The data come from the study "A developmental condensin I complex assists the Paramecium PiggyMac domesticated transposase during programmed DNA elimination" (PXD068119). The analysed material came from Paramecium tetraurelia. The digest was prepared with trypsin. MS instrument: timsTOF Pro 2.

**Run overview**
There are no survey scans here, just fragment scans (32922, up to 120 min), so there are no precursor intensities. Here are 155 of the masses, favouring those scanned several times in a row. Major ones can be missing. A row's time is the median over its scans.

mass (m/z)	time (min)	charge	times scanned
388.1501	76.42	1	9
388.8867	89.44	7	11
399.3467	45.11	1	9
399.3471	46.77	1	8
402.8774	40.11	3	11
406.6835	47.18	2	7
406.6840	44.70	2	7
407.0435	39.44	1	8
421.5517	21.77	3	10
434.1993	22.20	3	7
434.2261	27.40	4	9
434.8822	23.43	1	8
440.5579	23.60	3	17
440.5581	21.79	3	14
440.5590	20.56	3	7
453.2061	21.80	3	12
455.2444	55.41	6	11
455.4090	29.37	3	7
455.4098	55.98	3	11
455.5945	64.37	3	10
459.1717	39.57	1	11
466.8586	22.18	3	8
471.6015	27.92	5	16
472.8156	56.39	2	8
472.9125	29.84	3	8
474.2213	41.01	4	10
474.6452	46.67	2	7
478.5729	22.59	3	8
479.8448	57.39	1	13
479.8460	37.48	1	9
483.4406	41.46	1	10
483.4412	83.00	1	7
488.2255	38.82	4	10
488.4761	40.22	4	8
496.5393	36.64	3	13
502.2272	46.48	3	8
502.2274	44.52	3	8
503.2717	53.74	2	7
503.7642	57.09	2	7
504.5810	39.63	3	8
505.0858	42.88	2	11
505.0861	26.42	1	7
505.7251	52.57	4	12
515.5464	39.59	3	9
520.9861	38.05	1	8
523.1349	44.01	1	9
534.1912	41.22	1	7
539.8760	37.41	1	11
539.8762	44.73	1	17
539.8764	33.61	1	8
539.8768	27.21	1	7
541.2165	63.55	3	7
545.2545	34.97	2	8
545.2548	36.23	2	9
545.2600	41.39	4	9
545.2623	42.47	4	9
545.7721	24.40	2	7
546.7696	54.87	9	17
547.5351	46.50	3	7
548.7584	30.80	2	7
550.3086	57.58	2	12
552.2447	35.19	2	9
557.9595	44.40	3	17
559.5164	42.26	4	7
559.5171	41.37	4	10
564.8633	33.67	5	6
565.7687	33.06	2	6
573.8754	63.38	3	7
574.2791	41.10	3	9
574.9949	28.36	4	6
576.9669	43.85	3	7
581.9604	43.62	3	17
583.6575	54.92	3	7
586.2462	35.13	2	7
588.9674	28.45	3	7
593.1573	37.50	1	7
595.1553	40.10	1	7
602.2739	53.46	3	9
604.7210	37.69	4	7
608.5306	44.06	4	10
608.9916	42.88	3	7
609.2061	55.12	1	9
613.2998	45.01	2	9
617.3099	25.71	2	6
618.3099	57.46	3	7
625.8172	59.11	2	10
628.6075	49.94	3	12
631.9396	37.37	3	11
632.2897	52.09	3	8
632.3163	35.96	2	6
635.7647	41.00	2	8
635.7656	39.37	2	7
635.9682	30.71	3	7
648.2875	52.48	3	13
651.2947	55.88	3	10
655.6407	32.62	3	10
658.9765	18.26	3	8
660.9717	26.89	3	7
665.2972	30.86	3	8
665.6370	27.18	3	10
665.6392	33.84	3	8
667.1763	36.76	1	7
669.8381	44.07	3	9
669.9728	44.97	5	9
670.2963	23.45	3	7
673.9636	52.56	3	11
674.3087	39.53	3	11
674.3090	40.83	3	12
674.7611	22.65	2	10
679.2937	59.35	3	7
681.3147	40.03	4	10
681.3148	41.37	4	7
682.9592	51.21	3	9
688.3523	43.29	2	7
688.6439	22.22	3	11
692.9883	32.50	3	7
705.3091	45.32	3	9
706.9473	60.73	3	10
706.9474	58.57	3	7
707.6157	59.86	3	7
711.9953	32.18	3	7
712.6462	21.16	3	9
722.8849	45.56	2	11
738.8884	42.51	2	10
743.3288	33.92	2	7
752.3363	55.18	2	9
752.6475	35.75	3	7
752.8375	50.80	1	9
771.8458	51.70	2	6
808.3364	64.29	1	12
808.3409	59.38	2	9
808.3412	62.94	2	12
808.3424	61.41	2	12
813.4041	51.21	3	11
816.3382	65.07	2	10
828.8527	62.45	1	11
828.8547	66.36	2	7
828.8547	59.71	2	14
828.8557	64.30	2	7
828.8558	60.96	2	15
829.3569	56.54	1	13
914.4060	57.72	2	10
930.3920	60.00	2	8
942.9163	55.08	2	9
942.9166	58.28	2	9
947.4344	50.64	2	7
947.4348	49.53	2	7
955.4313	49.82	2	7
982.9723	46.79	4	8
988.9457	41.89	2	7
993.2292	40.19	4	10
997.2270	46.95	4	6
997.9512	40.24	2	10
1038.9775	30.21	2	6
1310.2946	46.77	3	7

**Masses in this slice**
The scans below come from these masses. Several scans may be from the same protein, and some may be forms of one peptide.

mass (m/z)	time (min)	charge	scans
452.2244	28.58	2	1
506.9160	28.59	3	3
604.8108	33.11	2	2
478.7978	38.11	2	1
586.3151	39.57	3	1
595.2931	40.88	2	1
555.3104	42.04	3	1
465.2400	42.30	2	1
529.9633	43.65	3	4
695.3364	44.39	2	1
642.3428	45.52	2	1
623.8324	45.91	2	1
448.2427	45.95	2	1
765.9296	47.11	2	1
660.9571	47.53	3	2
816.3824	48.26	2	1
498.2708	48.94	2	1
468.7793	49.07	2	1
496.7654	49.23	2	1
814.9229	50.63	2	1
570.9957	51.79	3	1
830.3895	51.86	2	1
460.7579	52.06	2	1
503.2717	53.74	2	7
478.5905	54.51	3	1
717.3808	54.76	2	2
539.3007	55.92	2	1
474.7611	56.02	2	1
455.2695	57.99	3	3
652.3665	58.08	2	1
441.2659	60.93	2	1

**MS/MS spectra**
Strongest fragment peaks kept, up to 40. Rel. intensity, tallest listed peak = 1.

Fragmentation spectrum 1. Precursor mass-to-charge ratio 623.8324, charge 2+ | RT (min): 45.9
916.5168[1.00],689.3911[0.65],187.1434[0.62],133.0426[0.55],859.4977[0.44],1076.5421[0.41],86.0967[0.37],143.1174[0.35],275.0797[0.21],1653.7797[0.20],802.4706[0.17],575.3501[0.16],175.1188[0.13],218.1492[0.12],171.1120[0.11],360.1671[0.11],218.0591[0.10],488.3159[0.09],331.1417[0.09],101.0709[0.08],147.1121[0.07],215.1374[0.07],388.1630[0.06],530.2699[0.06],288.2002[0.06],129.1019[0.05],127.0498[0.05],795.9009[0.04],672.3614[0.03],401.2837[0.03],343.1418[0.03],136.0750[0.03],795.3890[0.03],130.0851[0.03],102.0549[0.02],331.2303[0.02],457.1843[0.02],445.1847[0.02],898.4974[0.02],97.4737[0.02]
Marked peaks:
y1 +R: 175.1188
y2 +I: 288.2002
y3 +I: 401.2837
y4 +S: 488.3159
y5 +S: 575.3501
y6 +N: 689.3911
y7 +I: 802.4706
y8 +G: 859.4977
y9 +G: 916.5168
y10 +C[Carbamidomethyl]: 1076.5421
b2 +GL: 171.1120
b3 +C[Carbamidomethyl]: 331.1417
b4 +G: 388.1630
b5 +G: 445.1847
y6-NH3: 672.3614
y9-H2O: 898.4974
y10-NH3^2: 530.2699
a2: 143.1174
a4: 360.1671
internal-C[Carbamidomethyl]G: 218.0591
internal-C[Carbamidomethyl]GG: 275.0797
imm L/I: 86.0967
imm C(cam): 133.0426
Potential peptides: {"GLC[Carbamidomethyl]GGINSSIIR": "confident, 99%"}
From: ATP synthase subunit gamma, mitochondrial (GSPATT00030639001, A0BN84)

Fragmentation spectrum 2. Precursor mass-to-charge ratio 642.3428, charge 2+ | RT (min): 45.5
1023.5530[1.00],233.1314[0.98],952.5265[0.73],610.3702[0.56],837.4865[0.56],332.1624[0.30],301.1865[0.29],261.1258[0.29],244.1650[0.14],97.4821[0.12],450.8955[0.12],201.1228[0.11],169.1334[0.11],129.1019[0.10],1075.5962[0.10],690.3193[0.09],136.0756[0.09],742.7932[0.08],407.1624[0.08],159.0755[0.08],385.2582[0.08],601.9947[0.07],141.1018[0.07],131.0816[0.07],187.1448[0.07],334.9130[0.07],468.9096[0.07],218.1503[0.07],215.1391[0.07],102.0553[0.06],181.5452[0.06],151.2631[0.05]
Marked peaks:
y3 +PIR: 385.2582
y5 +PQ: 610.3702
y8 +GGL: 837.4865
y9 +D: 952.5265
y10 +A: 1023.5530
b2 +M[Oxidation]I: 261.1258
b3 +A: 332.1624
a2: 233.1314
Potential peptides: {"M[Oxidation]IADGGLPQPIR": "probable, 90%"}
From: ADP,ATP carrier protein (GSPATT00024459001, A0E8W1)

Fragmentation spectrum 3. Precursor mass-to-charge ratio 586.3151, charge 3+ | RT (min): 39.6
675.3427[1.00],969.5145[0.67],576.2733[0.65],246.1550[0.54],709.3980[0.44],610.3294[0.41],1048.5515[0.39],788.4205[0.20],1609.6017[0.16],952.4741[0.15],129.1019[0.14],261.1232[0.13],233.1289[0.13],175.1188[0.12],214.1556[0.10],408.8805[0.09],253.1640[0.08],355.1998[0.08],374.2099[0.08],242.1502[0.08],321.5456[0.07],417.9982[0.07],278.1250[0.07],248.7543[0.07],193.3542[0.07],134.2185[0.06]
Marked peaks:
y1 +R: 175.1188
y2 +A: 246.1550
y5 +TND: 576.2733
y6 +V: 675.3427
y7 +I: 788.4205
y9 +PY: 1048.5515
b6: 610.3294
b7 +V: 709.3980
b7^2: 355.1998
b9 +PY: 969.5145
internal-PY-CO: 233.1289
internal-PY: 261.1232
internal-PYI: 374.2099
Potential peptides: {"KVGPNNVPYIVTNDAR": "probable, 90%"}
From: 40S ribosomal protein S4 (GSPATT00027576001, A0BDD1)

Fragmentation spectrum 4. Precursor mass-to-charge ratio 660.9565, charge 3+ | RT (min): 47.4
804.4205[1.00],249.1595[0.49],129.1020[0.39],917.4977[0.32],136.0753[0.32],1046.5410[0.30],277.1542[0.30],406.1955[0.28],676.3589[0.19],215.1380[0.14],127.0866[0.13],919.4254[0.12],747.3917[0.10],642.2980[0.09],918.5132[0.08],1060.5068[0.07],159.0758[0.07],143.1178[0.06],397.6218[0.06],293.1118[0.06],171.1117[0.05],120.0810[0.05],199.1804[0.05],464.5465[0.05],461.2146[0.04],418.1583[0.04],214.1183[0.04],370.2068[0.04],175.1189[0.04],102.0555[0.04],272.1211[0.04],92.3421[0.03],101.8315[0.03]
Marked peaks: no assignments
Potential peptides: none found

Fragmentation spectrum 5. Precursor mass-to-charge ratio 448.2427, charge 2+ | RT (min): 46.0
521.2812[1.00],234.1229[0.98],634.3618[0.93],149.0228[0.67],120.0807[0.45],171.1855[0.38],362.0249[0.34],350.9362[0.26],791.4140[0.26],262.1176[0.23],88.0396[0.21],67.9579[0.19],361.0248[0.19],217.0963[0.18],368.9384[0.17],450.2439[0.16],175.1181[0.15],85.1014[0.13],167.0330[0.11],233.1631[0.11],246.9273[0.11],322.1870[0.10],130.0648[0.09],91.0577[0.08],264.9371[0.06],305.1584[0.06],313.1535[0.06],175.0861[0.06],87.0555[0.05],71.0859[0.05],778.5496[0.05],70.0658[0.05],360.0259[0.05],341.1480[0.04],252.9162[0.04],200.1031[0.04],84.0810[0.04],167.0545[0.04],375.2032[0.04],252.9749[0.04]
Marked peaks:
y1 +R: 175.1181
y2 +F: 322.1870
y3 +Q: 450.2439
y4 +A: 521.2812
y5 +I: 634.3618
b2 +NF: 262.1176
b3 +I: 375.2032
y2-NH3: 305.1584
a1: 87.0555
a2: 234.1229
internal-AQ: 200.1031
imm F: 120.0807
Potential peptides: {"NFIAQFR": "probable, 95%"}
From: ATP synthase subunit gamma, mitochondrial (GSPATT00030639001, A0BN84)

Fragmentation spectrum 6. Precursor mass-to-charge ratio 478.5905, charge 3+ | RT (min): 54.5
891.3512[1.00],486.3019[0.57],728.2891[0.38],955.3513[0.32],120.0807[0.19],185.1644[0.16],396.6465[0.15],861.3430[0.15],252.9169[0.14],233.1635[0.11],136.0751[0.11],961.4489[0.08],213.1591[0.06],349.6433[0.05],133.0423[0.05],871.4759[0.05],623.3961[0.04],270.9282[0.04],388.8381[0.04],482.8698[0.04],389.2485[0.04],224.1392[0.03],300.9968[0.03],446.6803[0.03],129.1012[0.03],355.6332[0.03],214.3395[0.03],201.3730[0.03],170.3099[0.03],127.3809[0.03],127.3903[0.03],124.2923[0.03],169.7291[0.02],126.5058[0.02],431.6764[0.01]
Marked peaks:
y3 +TIR: 389.2485
y4 +P: 486.3019
y8: 961.4489
b2 +LV: 213.1591
a2: 185.1644
imm F: 120.0807
imm C(cam): 133.0423
Potential peptides: {"LVFISNNC[Carbamidomethyl]PTIR": "probable, 90%"}
From: Ribosomal protein eL8/eL30/eS12/Gadd45 domain-containing protein (GSPATT00033407001, A0BYD7)

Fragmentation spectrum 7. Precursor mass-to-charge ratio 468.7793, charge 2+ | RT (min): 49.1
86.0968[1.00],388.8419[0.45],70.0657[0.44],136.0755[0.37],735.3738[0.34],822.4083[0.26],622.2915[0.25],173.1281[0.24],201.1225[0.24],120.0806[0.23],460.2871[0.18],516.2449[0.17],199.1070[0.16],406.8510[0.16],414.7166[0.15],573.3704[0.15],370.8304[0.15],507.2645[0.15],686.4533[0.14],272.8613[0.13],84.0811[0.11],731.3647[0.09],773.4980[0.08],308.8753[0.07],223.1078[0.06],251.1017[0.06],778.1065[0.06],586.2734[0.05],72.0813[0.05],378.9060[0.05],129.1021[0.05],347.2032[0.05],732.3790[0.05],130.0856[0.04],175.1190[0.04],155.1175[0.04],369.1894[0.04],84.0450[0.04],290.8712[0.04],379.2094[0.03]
Marked peaks:
y1 +R: 175.1190
y3 +TA: 347.2032
y4 +L: 460.2871
y5 +I: 573.3704
y6 +L: 686.4533
b2 +YS: 251.1017
a2: 223.1078
imm L/I: 86.0968
imm Y: 136.0755
Potential peptides: {"YSLILTAR": "confident, 99%"}
From: Uncharacterized protein (GSPATT00031502001, A0BRV4)
Apparently also in the isolation window: LSLDQFGR, charge 2, m/z 468.25; its peaks: b2 201.1225, y3 379.2094, y4 507.2645, y5 622.2915, y6 735.3738, y7 822.4083

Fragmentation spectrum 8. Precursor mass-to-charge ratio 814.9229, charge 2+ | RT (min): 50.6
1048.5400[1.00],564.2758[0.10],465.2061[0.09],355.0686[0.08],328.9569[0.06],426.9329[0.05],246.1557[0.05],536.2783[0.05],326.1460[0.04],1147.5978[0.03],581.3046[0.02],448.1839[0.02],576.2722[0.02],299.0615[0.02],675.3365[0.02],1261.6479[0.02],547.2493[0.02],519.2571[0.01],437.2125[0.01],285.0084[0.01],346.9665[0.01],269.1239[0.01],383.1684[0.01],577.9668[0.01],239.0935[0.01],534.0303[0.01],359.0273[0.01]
Against scan 3, this peptide measures about 128.09 Da lighter. Recurring here: scan 3's y2, y5, y6 and y9. Moved by the same mass: scan 3's b7 to 581.3046 (b6 here).
Marked peaks:
y2 +AR: 246.1557
y5 +TND: 576.2722
y6 +V: 675.3365
y9 +PYI: 1048.5400
y10 +V: 1147.5978
y11 +N: 1261.6479
b6: 581.3046
b5-NH3: 465.2061
b6-NH3: 564.2758
internal-GPN: 269.1239
internal-PNN: 326.1460
internal-GPNN: 383.1684
Potential peptides: {"VGPNNVPYIVTNDAR": "probable, 90%"}
From: 40S ribosomal protein S4 (GSPATT00027576001, A0BDD1)

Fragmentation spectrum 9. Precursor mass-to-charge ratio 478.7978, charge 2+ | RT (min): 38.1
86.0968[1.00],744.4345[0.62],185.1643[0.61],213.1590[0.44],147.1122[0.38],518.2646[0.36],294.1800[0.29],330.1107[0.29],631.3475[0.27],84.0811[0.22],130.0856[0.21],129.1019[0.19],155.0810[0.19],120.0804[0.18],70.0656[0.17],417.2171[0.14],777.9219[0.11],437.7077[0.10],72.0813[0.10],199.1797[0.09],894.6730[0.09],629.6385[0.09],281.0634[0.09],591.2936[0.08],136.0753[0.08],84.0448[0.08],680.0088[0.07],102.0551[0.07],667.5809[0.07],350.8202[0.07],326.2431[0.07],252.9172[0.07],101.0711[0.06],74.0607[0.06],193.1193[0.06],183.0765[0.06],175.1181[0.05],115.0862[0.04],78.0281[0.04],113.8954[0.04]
Marked peaks:
y1 +R: 175.1181
y4 +GAN: 417.2171
y5 +T: 518.2646
y6 +I: 631.3475
y7 +L: 744.4345
b2 +IV: 213.1590
b3 +L: 326.2431
a2: 185.1643
imm V: 72.0813
imm T: 74.0607
imm L/I: 86.0968
Potential peptides: {"IVLITGANR": "probable, 90%"}
From: Uncharacterized protein (GSPATT00031502001, A0BRV4)

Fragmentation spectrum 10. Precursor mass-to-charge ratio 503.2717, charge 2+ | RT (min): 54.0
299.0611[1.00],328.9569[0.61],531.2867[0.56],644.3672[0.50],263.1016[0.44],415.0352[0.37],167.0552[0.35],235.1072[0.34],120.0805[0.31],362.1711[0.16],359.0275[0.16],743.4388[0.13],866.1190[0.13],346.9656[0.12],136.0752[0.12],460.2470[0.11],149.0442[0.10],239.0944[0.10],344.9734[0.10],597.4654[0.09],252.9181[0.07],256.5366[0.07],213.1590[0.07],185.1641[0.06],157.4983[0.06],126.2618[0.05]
Marked peaks:
y3 +VE[Carbamidomethyl]R: 460.2470
y4 +A: 531.2867
y5 +L: 644.3672
y6 +V: 743.4388
b2 +DF: 263.1016
b3 +V: 362.1711
a2: 235.1072
internal-VL-CO: 185.1641
internal-VL: 213.1590
imm F: 120.0805
Potential peptides: {"DFVLAVE[Carbamidomethyl]R": "likely, 70%"}
From: Beta/gamma crystallin 'Greek key' domain-containing protein (GSPATT00029566001, A0BK69), if the peptide is right

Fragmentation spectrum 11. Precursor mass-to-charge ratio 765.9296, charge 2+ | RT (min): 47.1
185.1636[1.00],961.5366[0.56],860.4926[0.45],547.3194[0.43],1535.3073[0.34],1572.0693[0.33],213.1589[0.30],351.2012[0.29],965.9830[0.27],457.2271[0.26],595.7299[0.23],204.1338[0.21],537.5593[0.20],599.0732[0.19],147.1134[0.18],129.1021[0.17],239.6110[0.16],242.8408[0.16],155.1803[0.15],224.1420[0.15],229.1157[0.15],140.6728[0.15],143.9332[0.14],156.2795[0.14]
Marked peaks:
y1 +K: 147.1134
y2 +G: 204.1338
y3 +F: 351.2012
y5 +PV: 547.3194
y8 +GQK: 860.4926
y9 +T: 961.5366
b2 +VL: 213.1589
b4 +ED: 457.2271
y1-H2O: 129.1021
a2: 185.1636
internal-DL: 229.1157
Potential peptides: {"VLEDLTGQKPVFGK": "confident, 99%"}
From: 60S ribosomal protein L11 (GSPATT00037043001, A0CBU3)

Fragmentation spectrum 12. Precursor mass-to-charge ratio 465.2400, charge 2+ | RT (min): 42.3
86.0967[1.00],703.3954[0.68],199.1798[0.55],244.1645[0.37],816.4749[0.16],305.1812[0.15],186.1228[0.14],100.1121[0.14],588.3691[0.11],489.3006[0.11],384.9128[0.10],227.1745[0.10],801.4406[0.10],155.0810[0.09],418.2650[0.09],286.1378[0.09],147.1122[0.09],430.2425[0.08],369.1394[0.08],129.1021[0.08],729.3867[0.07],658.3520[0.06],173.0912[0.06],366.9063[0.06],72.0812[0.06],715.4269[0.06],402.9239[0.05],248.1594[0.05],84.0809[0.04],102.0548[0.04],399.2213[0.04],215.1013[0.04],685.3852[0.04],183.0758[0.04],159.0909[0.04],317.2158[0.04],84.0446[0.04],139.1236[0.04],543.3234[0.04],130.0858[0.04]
Marked peaks:
y1 +K: 147.1122
y2 +P: 244.1645
y3 +W: 430.2425
y4 +L: 543.3234
y5 +D: 658.3520
y6 +A: 729.3867
y1-H2O: 129.1021
y1-NH3: 130.0858
b2-H2O: 183.0758
b4-H2O: 369.1394
a1: 102.0548
a2: 173.0912
imm E-H2O: 84.0446
imm K-NH3: 84.0809
imm L/I: 86.0967
imm W: 159.0909
Potential peptides: {"EAADLWPK": "confident, 99%"}
From: Chromosome undetermined scaffold_10, whole genome shotgun sequence (GSPATT00002183001, A0BCY8)
Apparently also in the isolation window: IIDVALGTK, charge 2, m/z 465.29; its peaks: b2 227.1745, y2 248.1594, y3 305.1812, y4 418.2650, y5 489.3006, y6 588.3691, y7 703.3954, y8 816.4749

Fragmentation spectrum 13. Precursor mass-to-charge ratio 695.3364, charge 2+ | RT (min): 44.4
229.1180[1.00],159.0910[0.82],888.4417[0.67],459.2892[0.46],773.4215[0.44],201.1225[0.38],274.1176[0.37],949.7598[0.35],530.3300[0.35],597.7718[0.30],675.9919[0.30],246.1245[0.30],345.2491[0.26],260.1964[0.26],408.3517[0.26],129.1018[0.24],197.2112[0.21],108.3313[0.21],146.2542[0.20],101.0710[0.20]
Marked peaks:
y2 +IK: 260.1964
y4 +AQ: 459.2892
y5 +A: 530.3300
y7 +NE: 773.4215
y8 +D: 888.4417
b2 +ID: 229.1180
y1-H2O: 129.1018
a2: 201.1225
internal-SW-CO: 246.1245
internal-SW: 274.1176
imm Q: 101.0710
imm W: 159.0910
Potential peptides: {"IDSWDNEAAQIK": "likely, 65%", "LDSWDNEAAQIK": "unlikely, 30%"}
From: Beta/gamma crystallin 'Greek key' domain-containing protein (GSPATT00029566001, A0BK69)

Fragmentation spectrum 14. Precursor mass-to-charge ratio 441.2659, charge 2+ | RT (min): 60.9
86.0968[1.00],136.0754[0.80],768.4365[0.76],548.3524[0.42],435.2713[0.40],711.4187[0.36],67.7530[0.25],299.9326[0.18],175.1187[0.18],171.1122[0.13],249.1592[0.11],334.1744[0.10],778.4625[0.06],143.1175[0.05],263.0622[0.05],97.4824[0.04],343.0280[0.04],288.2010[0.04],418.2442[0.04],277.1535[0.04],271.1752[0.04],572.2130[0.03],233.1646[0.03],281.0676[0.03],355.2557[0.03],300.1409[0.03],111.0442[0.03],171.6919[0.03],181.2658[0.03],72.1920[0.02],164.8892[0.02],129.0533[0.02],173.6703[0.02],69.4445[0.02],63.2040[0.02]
Marked peaks:
y1 +R: 175.1187
y2 +I: 288.2010
y3 +F: 435.2713
y4 +L: 548.3524
y5 +Y: 711.4187
y6 +G: 768.4365
b2 +LG: 171.1122
b3 +Y: 334.1744
y2-NH3: 271.1752
y3-NH3: 418.2442
a2: 143.1175
internal-YL-CO: 249.1592
internal-YL: 277.1535
imm L/I: 86.0968
imm Y: 136.0754
Potential peptides: {"LGYLFIR": "confident, 98%"}
From: ADP,ATP carrier protein (GSPATT00024459001, A0E8W1)

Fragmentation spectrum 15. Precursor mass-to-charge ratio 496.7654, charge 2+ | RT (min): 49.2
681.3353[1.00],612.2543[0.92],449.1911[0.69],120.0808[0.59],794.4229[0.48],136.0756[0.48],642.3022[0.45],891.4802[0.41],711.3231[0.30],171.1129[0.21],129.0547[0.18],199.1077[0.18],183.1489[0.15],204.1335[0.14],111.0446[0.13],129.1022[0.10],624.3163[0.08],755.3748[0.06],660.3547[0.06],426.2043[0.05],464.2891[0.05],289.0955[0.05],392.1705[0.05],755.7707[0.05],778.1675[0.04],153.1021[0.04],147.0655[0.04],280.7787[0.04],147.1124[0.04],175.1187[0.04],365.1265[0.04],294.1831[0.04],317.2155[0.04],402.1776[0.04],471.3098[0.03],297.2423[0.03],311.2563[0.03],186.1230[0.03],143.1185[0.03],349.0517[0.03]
Marked peaks:
y1 +K: 147.1124
y2 +G: 204.1335
y3 +L: 317.2155
y4 +F: 464.2891
y5 +C[Carbamidomethyl]: 624.3163
y6 +G: 681.3353
y7 +I: 794.4229
y8 +P: 891.4802
b2 +TP: 199.1077
y1-H2O: 129.1022
y2-H2O: 186.1230
b3-H2O: 294.1831
a2: 171.1129
internal-GC[Carbamidomethyl]F: 365.1265
imm F: 120.0808
Potential peptides: {"TPIGC[Carbamidomethyl]FLGK": "confident, 99%"}
From: acetyl-CoA C-acetyltransferase (GSPATT00026070001, A0EEK7)

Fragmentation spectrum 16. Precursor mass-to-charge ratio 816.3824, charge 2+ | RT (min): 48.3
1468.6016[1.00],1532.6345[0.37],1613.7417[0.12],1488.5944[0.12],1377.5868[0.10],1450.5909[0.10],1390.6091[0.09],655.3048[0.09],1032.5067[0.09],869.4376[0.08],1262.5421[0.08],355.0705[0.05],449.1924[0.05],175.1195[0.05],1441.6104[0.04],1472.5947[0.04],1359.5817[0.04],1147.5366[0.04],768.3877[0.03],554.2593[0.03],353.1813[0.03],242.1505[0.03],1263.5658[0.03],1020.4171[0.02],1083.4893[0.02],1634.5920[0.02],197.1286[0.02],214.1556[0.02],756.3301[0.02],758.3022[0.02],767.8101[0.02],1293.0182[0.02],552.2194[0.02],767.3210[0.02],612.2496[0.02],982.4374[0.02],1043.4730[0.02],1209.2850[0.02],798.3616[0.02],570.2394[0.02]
Marked peaks:
y1 +R: 175.1195
y4 +SYE: 554.2593
y5 +T: 655.3048
y6 +I: 768.3877
y7 +T: 869.4376
y8 +Y: 1032.5067
y9 +D: 1147.5366
y10 +D: 1262.5421
y11 +Q: 1390.6091
b2 +QL: 242.1505
b3-NH3: 353.1813
a2: 214.1556
Potential peptides: {"QLQDDYTITSYER": "confident, 99%"}
From: acetyl-CoA C-acetyltransferase (GSPATT00026070001, A0EEK7)

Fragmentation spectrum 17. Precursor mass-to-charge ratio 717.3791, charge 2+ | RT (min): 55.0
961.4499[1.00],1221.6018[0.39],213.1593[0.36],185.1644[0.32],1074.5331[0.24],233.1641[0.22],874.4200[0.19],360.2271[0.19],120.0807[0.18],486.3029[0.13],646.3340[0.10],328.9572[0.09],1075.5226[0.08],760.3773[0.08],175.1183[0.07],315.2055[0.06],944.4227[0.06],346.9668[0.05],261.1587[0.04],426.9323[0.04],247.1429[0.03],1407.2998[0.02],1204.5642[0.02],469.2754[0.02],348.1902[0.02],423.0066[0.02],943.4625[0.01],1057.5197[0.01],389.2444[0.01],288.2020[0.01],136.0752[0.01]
The same neutral mass as scan 6, in a different charge state. The peaks in common include that scan's b2, y4 and y8.
Marked peaks:
y1 +R: 175.1183
y2 +I: 288.2020
y4 +PT: 486.3029
y5 +C[Carbamidomethyl]: 646.3340
y6 +N: 760.3773
y7 +N: 874.4200
y8 +S: 961.4499
y9 +I: 1074.5331
y10 +F: 1221.6018
b2 +LV: 213.1593
b3 +F: 360.2271
y4-NH3: 469.2754
y8-NH3: 944.4227
y10-NH3: 1204.5642
a2: 185.1644
internal-FI-CO: 233.1641
internal-VF: 247.1429
internal-FI: 261.1587
internal-FIS: 348.1902
imm F: 120.0807
Potential peptides: {"LVFISNNC[Carbamidomethyl]PTIR": "confident, 99%"}
From: Ribosomal protein eL8/eL30/eS12/Gadd45 domain-containing protein (GSPATT00033407001, A0BYD7)

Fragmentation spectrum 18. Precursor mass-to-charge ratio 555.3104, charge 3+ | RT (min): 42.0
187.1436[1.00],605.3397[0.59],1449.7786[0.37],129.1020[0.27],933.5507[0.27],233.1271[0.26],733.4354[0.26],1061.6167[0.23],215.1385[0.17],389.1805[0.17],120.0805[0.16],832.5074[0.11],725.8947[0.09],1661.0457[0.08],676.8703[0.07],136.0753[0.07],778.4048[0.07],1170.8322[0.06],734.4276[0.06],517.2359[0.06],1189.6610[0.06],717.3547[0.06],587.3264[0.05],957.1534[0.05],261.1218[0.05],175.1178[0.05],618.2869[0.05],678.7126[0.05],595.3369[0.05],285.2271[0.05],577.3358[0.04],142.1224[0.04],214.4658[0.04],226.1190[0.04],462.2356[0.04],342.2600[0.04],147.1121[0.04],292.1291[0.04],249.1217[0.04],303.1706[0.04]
Marked peaks:
y1 +R: 175.1178
y5: 605.3397
y5^2: 303.1706
y6 +K: 733.4354
y7 +V: 832.5074
y8 +T: 933.5507
y9 +Q: 1061.6167
y10 +Q: 1189.6610
y10^2: 595.3369
y11^2 +Y: 676.8703
y12 +P: 1449.7786
b2 +TI: 215.1385
y5-H2O: 587.3264
a2: 187.1436
internal-PY-CO: 233.1271
internal-PY: 261.1218
internal-YQ: 292.1291
internal-PYQ: 389.1805
internal-PYQQ: 517.2359
internal-PYQQT: 618.2869
internal-PYQQTV: 717.3547
imm F: 120.0805
imm Y: 136.0753
Potential peptides: {"TIPYQQTVKPSFVR": "confident, 99%"}
From: Uncharacterized protein (GSPATT00023537001, A0E4Z4)

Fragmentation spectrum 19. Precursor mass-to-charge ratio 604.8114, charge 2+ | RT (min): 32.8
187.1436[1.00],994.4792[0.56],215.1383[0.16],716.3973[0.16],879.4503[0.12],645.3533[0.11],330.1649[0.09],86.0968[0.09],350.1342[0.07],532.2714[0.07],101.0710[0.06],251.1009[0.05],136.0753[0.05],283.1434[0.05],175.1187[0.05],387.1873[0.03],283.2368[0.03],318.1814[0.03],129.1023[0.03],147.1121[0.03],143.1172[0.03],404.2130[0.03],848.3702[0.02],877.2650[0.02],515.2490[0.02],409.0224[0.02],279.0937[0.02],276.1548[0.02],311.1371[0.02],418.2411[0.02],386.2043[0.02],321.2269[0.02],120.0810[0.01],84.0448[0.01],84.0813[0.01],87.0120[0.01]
Marked peaks:
y1 +K: 147.1121
y2 +E: 276.1548
y3 +Q: 404.2130
y4 +Q: 532.2714
y5 +L: 645.3533
y6 +A: 716.3973
y7 +Y: 879.4503
y8 +D: 994.4792
b2 +TI: 215.1383
b3 +D: 330.1649
y1-H2O: 129.1023
y3-H2O: 386.2043
y3-NH3: 387.1873
y4-NH3: 515.2490
a2: 187.1436
internal-DYA: 350.1342
imm E-H2O: 84.0448
imm K-NH3: 84.0813
imm L/I: 86.0968
imm Q: 101.0710
imm Y: 136.0753
Potential peptides: {"TIDYALQQEK": "confident, 99%"}
From: Uncharacterized protein (GSPATT00023537001, A0E4Z4)

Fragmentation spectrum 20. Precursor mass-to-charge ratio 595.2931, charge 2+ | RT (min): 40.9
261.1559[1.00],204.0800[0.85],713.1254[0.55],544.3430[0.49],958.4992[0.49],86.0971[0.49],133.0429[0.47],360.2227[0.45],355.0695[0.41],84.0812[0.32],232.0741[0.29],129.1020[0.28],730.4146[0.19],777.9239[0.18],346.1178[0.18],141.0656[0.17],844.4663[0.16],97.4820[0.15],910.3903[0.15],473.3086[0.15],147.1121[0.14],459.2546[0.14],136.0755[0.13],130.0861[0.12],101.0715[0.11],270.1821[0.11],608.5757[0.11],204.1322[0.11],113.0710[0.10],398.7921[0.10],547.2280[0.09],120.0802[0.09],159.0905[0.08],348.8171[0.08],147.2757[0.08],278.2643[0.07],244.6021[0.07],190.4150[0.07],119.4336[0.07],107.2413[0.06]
Marked peaks:
y1 +K: 147.1121
y2 +G: 204.1322
y3 +G: 261.1559
y4 +V: 360.2227
y5 +L: 473.3086
y6 +A: 544.3430
y7 +W: 730.4146
y8 +N: 844.4663
y9 +N: 958.4992
b2 +C[Carbamidomethyl]A: 232.0741
b3 +N: 346.1178
y1-H2O: 129.1020
y1-NH3: 130.0861
a1: 133.0429
a2: 204.0800
internal-LVG: 270.1821
imm K-NH3: 84.0812
imm L/I: 86.0971
imm W: 159.0905
Potential peptides: {"C[Carbamidomethyl]ANNWALVGGK": "confident, 99%"}
From: Beta/gamma crystallin 'Greek key' domain-containing protein (GSPATT00029566001, A0BK69)

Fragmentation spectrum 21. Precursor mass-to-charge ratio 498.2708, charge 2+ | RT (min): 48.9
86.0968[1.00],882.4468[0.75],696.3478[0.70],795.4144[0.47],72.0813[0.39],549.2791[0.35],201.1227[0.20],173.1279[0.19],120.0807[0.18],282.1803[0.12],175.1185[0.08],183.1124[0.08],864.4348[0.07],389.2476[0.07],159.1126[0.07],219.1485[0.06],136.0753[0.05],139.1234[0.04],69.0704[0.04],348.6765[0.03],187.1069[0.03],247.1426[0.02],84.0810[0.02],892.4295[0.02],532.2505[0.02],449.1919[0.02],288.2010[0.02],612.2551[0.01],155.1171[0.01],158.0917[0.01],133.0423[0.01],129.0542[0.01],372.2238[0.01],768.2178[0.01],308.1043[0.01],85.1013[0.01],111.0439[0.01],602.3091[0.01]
Marked peaks:
y1 +R: 175.1185
y2 +I: 288.2010
y3 +T: 389.2476
y4 +C[Carbamidomethyl]: 549.2791
y5 +F: 696.3478
y5^2: 348.6765
y6 +V: 795.4144
y7 +S: 882.4468
b2 +IS: 201.1227
y1-NH3: 158.0917
y3-NH3: 372.2238
y4-NH3: 532.2505
y7-H2O: 864.4348
b2-H2O: 183.1124
b3-H2O: 282.1803
a2: 173.1279
internal-SV-CO: 159.1126
internal-SV: 187.1069
internal-VF-CO: 219.1485
internal-VF: 247.1426
internal-FC[Carbamidomethyl]: 308.1043
imm V: 72.0813
imm L/I: 86.0968
imm F: 120.0807
imm C(cam): 133.0423
Potential peptides: {"ISVFC[Carbamidomethyl]TIR": "confident, 99%"}
From: 60S ribosomal protein L11 (GSPATT00037043001, A0CBU3)

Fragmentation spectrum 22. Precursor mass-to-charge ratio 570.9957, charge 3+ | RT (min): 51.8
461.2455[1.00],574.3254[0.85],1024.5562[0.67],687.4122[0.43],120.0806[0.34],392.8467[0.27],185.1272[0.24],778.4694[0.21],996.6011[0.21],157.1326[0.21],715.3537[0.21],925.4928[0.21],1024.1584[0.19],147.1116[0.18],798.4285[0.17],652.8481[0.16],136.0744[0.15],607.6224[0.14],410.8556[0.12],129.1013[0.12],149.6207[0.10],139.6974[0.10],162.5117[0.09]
Marked peaks:
y4: 461.2455
y5 +L: 574.3254
y6 +I: 687.4122
y9 +PIV: 996.6011
b2 +AL: 185.1272
b7: 715.3537
b9 +PI: 925.4928
b10 +V: 1024.5562
a2: 157.1326
Potential peptides: {"ALESDKAPIVILATNR": "probable, 90%"}
From: RuvB-like helicase (GSPATT00018773001, A0DNG0)

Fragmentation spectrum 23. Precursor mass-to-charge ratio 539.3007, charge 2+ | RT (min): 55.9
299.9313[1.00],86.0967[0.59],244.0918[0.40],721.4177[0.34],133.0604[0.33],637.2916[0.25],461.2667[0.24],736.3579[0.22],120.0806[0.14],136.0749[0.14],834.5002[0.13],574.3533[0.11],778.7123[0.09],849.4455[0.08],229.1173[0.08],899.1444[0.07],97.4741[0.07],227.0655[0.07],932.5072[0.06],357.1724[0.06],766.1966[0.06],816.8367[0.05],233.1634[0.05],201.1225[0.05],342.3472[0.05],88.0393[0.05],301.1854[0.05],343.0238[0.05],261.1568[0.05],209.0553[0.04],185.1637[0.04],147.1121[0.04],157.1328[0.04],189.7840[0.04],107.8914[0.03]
Marked peaks:
y1 +K: 147.1121
y4 +SNI: 461.2667
y5 +I: 574.3533
y6 +F: 721.4177
y7 +L: 834.5002
b2 +DQ: 244.0918
b3 +L: 357.1724
b2-NH3: 227.0655
a1: 88.0393
internal-IS: 201.1225
internal-LF-CO: 233.1634
internal-LF: 261.1568
imm L/I: 86.0967
imm F: 120.0806
Potential peptides: {"DQLFISNIK": "confident, 99%"}
From: Polyadenylate-binding protein (GSPATT00032450001, A0BVN1)

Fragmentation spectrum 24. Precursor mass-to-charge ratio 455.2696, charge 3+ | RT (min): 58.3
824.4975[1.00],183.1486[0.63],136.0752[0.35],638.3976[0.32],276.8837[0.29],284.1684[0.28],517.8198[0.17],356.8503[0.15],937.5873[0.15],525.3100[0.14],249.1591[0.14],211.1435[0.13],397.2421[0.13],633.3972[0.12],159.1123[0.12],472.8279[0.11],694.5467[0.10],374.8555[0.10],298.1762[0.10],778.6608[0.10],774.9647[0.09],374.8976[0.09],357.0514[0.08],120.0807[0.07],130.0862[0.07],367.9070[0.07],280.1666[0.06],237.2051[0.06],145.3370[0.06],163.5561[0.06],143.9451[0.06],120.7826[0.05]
Marked peaks:
y2 +HK: 284.1684
y4 +LQ: 525.3100
y5 +I: 638.3976
y7 +SV: 824.4975
y8 +L: 937.5873
y9^2 +P: 517.8198
y1-NH3: 130.0862
internal-SIP-H2O: 280.1666
internal-SIP: 298.1762
internal-PLSV: 397.2421
Potential peptides: {"ESIPLSVILQHK": "confident, 99%"}
From: 40S ribosomal protein S4 (GSPATT00027576001, A0BDD1)

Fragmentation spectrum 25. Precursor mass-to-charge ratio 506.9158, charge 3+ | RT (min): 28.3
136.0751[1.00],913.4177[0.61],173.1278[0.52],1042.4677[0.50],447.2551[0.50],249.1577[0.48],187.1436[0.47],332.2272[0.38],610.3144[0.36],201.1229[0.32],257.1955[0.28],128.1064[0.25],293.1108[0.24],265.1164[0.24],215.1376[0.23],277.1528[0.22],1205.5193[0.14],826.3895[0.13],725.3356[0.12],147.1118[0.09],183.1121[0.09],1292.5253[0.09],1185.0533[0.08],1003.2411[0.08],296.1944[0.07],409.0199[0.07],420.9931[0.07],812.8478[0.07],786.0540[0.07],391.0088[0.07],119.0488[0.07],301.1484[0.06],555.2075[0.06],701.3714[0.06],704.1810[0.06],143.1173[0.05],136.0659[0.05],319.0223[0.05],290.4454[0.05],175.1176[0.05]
Marked peaks:
y1 +K: 147.1118
y3 +GK: 332.2272
y4 +N[Deamidated]: 447.2551
y5 +Y: 610.3144
y6 +D: 725.3356
y7 +T: 826.3895
y8 +S: 913.4177
y9 +E: 1042.4677
y10 +Y: 1205.5193
b2 +VT: 201.1229
y2-H2O: 257.1955
b2-H2O: 183.1121
b3-H2O: 296.1944
a2: 173.1278
internal-TL-CO: 187.1436
internal-TL: 215.1376
internal-LY-CO: 249.1577
internal-YE-CO: 265.1164
internal-LY: 277.1528
internal-YE: 293.1108
internal-N[Deamidated]GK: 301.1484
imm Y: 136.0751
Potential peptides: {"VTLYESTDYN[Deamidated]GKK": "confident, 99%"}
From: Beta/gamma crystallin 'Greek key' domain-containing protein (GSPATT00029566001, A0BK69)

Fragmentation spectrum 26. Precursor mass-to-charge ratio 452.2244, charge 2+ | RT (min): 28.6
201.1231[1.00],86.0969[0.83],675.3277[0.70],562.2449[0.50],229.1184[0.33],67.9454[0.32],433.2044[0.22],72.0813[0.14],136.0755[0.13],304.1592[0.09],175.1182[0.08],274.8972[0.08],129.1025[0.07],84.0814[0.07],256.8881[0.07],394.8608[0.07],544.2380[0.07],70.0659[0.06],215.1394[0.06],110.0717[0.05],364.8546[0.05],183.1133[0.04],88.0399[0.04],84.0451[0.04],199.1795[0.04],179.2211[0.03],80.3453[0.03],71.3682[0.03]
Marked peaks:
y1 +R: 175.1182
y2 +E: 304.1592
y3 +E: 433.2044
y4 +E: 562.2449
y5 +I: 675.3277
b2 +DL: 229.1184
y4-H2O: 544.2380
a1: 88.0399
a2: 201.1231
imm E-H2O: 84.0451
imm L/I: 86.0969
Potential peptides: {"DLIEEER": "confident, 99%"}
From: Uncharacterized protein (GSPATT00000830001, A0CK01)

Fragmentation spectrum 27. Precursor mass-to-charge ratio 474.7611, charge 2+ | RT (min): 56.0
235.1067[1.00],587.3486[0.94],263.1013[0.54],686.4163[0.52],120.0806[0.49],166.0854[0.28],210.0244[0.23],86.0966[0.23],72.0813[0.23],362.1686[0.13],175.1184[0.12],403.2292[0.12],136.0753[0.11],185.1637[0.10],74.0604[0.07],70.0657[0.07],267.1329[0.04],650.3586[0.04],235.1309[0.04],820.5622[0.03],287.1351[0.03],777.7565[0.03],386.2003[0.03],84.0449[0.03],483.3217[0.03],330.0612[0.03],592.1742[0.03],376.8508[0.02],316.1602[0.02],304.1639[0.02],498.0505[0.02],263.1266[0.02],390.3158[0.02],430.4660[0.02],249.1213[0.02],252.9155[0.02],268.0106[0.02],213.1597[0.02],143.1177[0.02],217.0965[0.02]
Marked peaks:
y1 +R: 175.1184
y2 +E: 304.1639
y3 +V: 403.2292
y5 +LA: 587.3486
y6 +V: 686.4163
b2 +DF: 263.1013
b3 +V: 362.1686
y2-NH3: 287.1351
y3-NH3: 386.2003
a2: 235.1067
internal-VL-CO: 185.1637
internal-VL: 213.1597
imm V: 72.0813
imm E-H2O: 84.0449
imm L/I: 86.0966
imm F: 120.0806
Potential peptides: {"DFVLAVER": "confident, 98%"}
From: Beta/gamma crystallin 'Greek key' domain-containing protein (GSPATT00029566001, A0BK69)

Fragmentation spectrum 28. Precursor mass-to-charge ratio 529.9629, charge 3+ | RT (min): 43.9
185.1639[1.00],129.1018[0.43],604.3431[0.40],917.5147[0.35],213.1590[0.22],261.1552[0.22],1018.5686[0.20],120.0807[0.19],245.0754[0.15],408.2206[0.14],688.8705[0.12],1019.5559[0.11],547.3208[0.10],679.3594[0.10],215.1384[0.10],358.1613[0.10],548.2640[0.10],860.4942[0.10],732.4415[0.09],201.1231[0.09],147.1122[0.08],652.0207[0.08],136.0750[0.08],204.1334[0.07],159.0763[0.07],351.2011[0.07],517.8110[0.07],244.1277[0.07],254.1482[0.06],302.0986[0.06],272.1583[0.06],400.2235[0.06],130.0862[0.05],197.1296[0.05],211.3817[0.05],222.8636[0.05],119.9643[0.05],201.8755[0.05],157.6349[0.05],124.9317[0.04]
Marked peaks: no assignments
Potential peptides: unassigned

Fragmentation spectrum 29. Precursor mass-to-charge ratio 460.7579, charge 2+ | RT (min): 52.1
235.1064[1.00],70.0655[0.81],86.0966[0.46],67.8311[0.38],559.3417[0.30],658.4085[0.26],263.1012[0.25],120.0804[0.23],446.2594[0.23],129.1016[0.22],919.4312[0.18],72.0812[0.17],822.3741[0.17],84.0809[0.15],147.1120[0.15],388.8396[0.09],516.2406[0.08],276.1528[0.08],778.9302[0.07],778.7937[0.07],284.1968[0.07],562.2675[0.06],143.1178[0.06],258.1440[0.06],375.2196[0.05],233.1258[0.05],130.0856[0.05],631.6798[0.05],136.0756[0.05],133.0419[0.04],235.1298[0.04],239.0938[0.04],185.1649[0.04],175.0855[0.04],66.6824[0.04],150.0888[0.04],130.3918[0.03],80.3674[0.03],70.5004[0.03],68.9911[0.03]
Marked peaks:
y1 +K: 147.1120
y2 +E: 276.1528
y3 +V: 375.2196
y4 +A: 446.2594
y5 +I: 559.3417
y6 +V: 658.4085
b2 +DF: 263.1012
y1-H2O: 129.1016
y1-NH3: 130.0856
y2-H2O: 258.1440
a2: 235.1064
internal-VIA: 284.1968
imm V: 72.0812
imm K-NH3: 84.0809
imm L/I: 86.0966
imm F: 120.0804
Potential peptides: {"DFVIAVEK": "confident, 99%"}
From: a variant or close relative of Beta/gamma crystallin 'Greek key' domain-containing protein (GSPATT00029566001, A0BK69)

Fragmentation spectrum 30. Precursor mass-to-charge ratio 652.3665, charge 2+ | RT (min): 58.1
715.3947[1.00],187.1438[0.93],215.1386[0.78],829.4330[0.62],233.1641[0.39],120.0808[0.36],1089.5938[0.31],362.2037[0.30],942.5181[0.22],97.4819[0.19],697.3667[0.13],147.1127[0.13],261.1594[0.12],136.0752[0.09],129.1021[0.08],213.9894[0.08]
Marked peaks:
y1 +K: 147.1127
y6: 715.3947
y7 +N: 829.4330
y8 +I: 942.5181
y9 +F: 1089.5938
b2 +TL: 215.1386
b3 +F: 362.2037
y1-H2O: 129.1021
a2: 187.1438
internal-LF-CO: 233.1641
internal-LF: 261.1594
imm F: 120.0808
Potential peptides: {"TLFINPTEIQK": "confident, 99%"}
From: FACT complex subunit (GSPATT00028498001, A0BFZ6)

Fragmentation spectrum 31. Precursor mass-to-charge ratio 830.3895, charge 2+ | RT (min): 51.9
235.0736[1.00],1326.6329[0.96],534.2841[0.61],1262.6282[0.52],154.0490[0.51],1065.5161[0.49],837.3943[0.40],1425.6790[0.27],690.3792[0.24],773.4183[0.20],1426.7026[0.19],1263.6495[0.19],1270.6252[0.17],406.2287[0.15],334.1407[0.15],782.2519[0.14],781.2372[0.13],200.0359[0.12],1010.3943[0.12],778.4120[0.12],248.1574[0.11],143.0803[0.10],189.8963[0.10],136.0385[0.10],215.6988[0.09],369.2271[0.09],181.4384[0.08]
Marked peaks:
y2 +TK: 248.1574
y4 +SA: 406.2287
y6 +GA: 534.2841
y8 +GV: 690.3792
y9 +M[Oxidation]: 837.3943
y11 +DI: 1065.5161
y14 +GGF: 1326.6329
y15 +V: 1425.6790
b2 +SM[Oxidation]: 235.0736
b3 +V: 334.1407
y14-CH4SO: 1262.6282
Potential peptides: {"SM[Oxidation]VGGFDIM[Oxidation]GVGASATK": "probable, 90%"}
From: Beta/gamma crystallin 'Greek key' domain-containing protein (GSPATT00029566001, A0BK69)

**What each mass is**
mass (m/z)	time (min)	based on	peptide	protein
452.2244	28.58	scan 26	DLIEEER	Uncharacterized protein (A0CK01)
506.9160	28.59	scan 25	VTLYESTDYN[Deamidated]GKK	Beta/gamma crystallin 'Greek key' domain-containing protein (A0BK69)
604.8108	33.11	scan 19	TIDYALQQEK	Uncharacterized protein (A0E4Z4)
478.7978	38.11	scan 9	IVLITGANR	Uncharacterized protein (A0BRV4)
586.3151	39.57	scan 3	KVGPNNVPYIVTNDAR	40S ribosomal protein S4 (A0BDD1)
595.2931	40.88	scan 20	C[Carbamidomethyl]ANNWALVGGK	Beta/gamma crystallin 'Greek key' domain-containing protein (A0BK69)
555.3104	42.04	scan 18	TIPYQQTVKPSFVR	Uncharacterized protein (A0E4Z4)
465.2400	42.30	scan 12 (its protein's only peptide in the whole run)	EAADLWPK	Chromosome undetermined scaffold_10, whole genome shotgun sequence (A0BCY8) (rests on one peptide)
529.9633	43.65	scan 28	no label	-
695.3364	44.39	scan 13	IDSWDNEAAQIK (I or L uncertain)	Beta/gamma crystallin 'Greek key' domain-containing protein (A0BK69)
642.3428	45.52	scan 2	M[Oxidation]IADGGLPQPIR	ADP,ATP carrier protein (A0E8W1)
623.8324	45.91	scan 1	GLC[Carbamidomethyl]GGINSSIIR	ATP synthase subunit gamma, mitochondrial (A0BN84)
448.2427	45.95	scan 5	NFIAQFR	ATP synthase subunit gamma, mitochondrial (A0BN84)
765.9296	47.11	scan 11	VLEDLTGQKPVFGK	60S ribosomal protein L11 (A0CBU3)
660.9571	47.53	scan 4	no label	-
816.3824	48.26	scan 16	QLQDDYTITSYER	acetyl-CoA C-acetyltransferase (A0EEK7)
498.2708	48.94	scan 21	ISVFC[Carbamidomethyl]TIR	60S ribosomal protein L11 (A0CBU3)
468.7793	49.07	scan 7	YSLILTAR	Uncharacterized protein (A0BRV4)
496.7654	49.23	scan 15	TPIGC[Carbamidomethyl]FLGK	acetyl-CoA C-acetyltransferase (A0EEK7)
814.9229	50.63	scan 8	VGPNNVPYIVTNDAR	40S ribosomal protein S4 (A0BDD1)
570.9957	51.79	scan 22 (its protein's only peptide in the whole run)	ALESDKAPIVILATNR	RuvB-like helicase (A0DNG0) (rests on one peptide)
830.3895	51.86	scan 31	SM[Oxidation]VGGFDIM[Oxidation]GVGASATK	Beta/gamma crystallin 'Greek key' domain-containing protein (A0BK69)
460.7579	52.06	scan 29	DFVIAVEK	a variant or close relative of Beta/gamma crystallin 'Greek key' domain-containing protein (A0BK69)
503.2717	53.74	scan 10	DFVLAVE[Carbamidomethyl]R (uncertain)	Beta/gamma crystallin 'Greek key' domain-containing protein (A0BK69), if the peptide is right
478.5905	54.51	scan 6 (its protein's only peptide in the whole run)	LVFISNNC[Carbamidomethyl]PTIR	Ribosomal protein eL8/eL30/eS12/Gadd45 domain-containing protein (A0BYD7) (rests on one peptide)
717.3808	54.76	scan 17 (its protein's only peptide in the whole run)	LVFISNNC[Carbamidomethyl]PTIR	Ribosomal protein eL8/eL30/eS12/Gadd45 domain-containing protein (A0BYD7) (rests on one peptide)
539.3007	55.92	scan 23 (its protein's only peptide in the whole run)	DQLFISNIK	Polyadenylate-binding protein (A0BVN1) (rests on one peptide)
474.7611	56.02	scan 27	DFVLAVER	Beta/gamma crystallin 'Greek key' domain-containing protein (A0BK69)
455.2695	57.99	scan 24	ESIPLSVILQHK	40S ribosomal protein S4 (A0BDD1)
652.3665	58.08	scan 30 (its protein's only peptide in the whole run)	TLFINPTEIQK	FACT complex subunit (A0BFZ6) (rests on one peptide)
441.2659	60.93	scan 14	LGYLFIR	ADP,ATP carrier protein (A0E8W1)

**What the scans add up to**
- Scans 1 and 5: 2 peptides of ATP synthase subunit gamma, mitochondrial (GSPATT00030639001, A0BN84). These scans cover residues 106-117 and 210-216 of its 303 residues.
- Scans 2 and 14: 2 peptides of ADP,ATP carrier protein (GSPATT00024459001, A0E8W1). These scans cover residues 90-96 and 146-157 of its 202 residues.
- Scans 3, 8 and 24: 3 peptides of 40S ribosomal protein S4 (GSPATT00027576001, A0BDD1). These scans cover residues 67-78 and 159-174 of its 292 residues.
- Scans 7 and 9: 2 peptides of Uncharacterized protein (GSPATT00031502001, A0BRV4). These scans cover residues 6-14 and 28-35 of its 254 residues.
- Scans 11 and 21: 2 peptides of 60S ribosomal protein L11 (GSPATT00037043001, A0CBU3). These scans cover residues 66-79 and 95-102 of its 202 residues.
- Scans 13, 20, 25, 27, 29 and 31: 6 peptides of Beta/gamma crystallin 'Greek key' domain-containing protein (GSPATT00029566001, A0BK69) or of its close relatives. Scan 10 may belong here too.
- Scans 15 and 16: 2 peptides of acetyl-CoA C-acetyltransferase (GSPATT00026070001, A0EEK7). These scans cover residues 12-20 and 172-184 of its 388 residues.
- Scans 18 and 19: 2 peptides of Uncharacterized protein (GSPATT00023537001, A0E4Z4). These scans cover residues 21-34 and 97-106 of its 117 residues.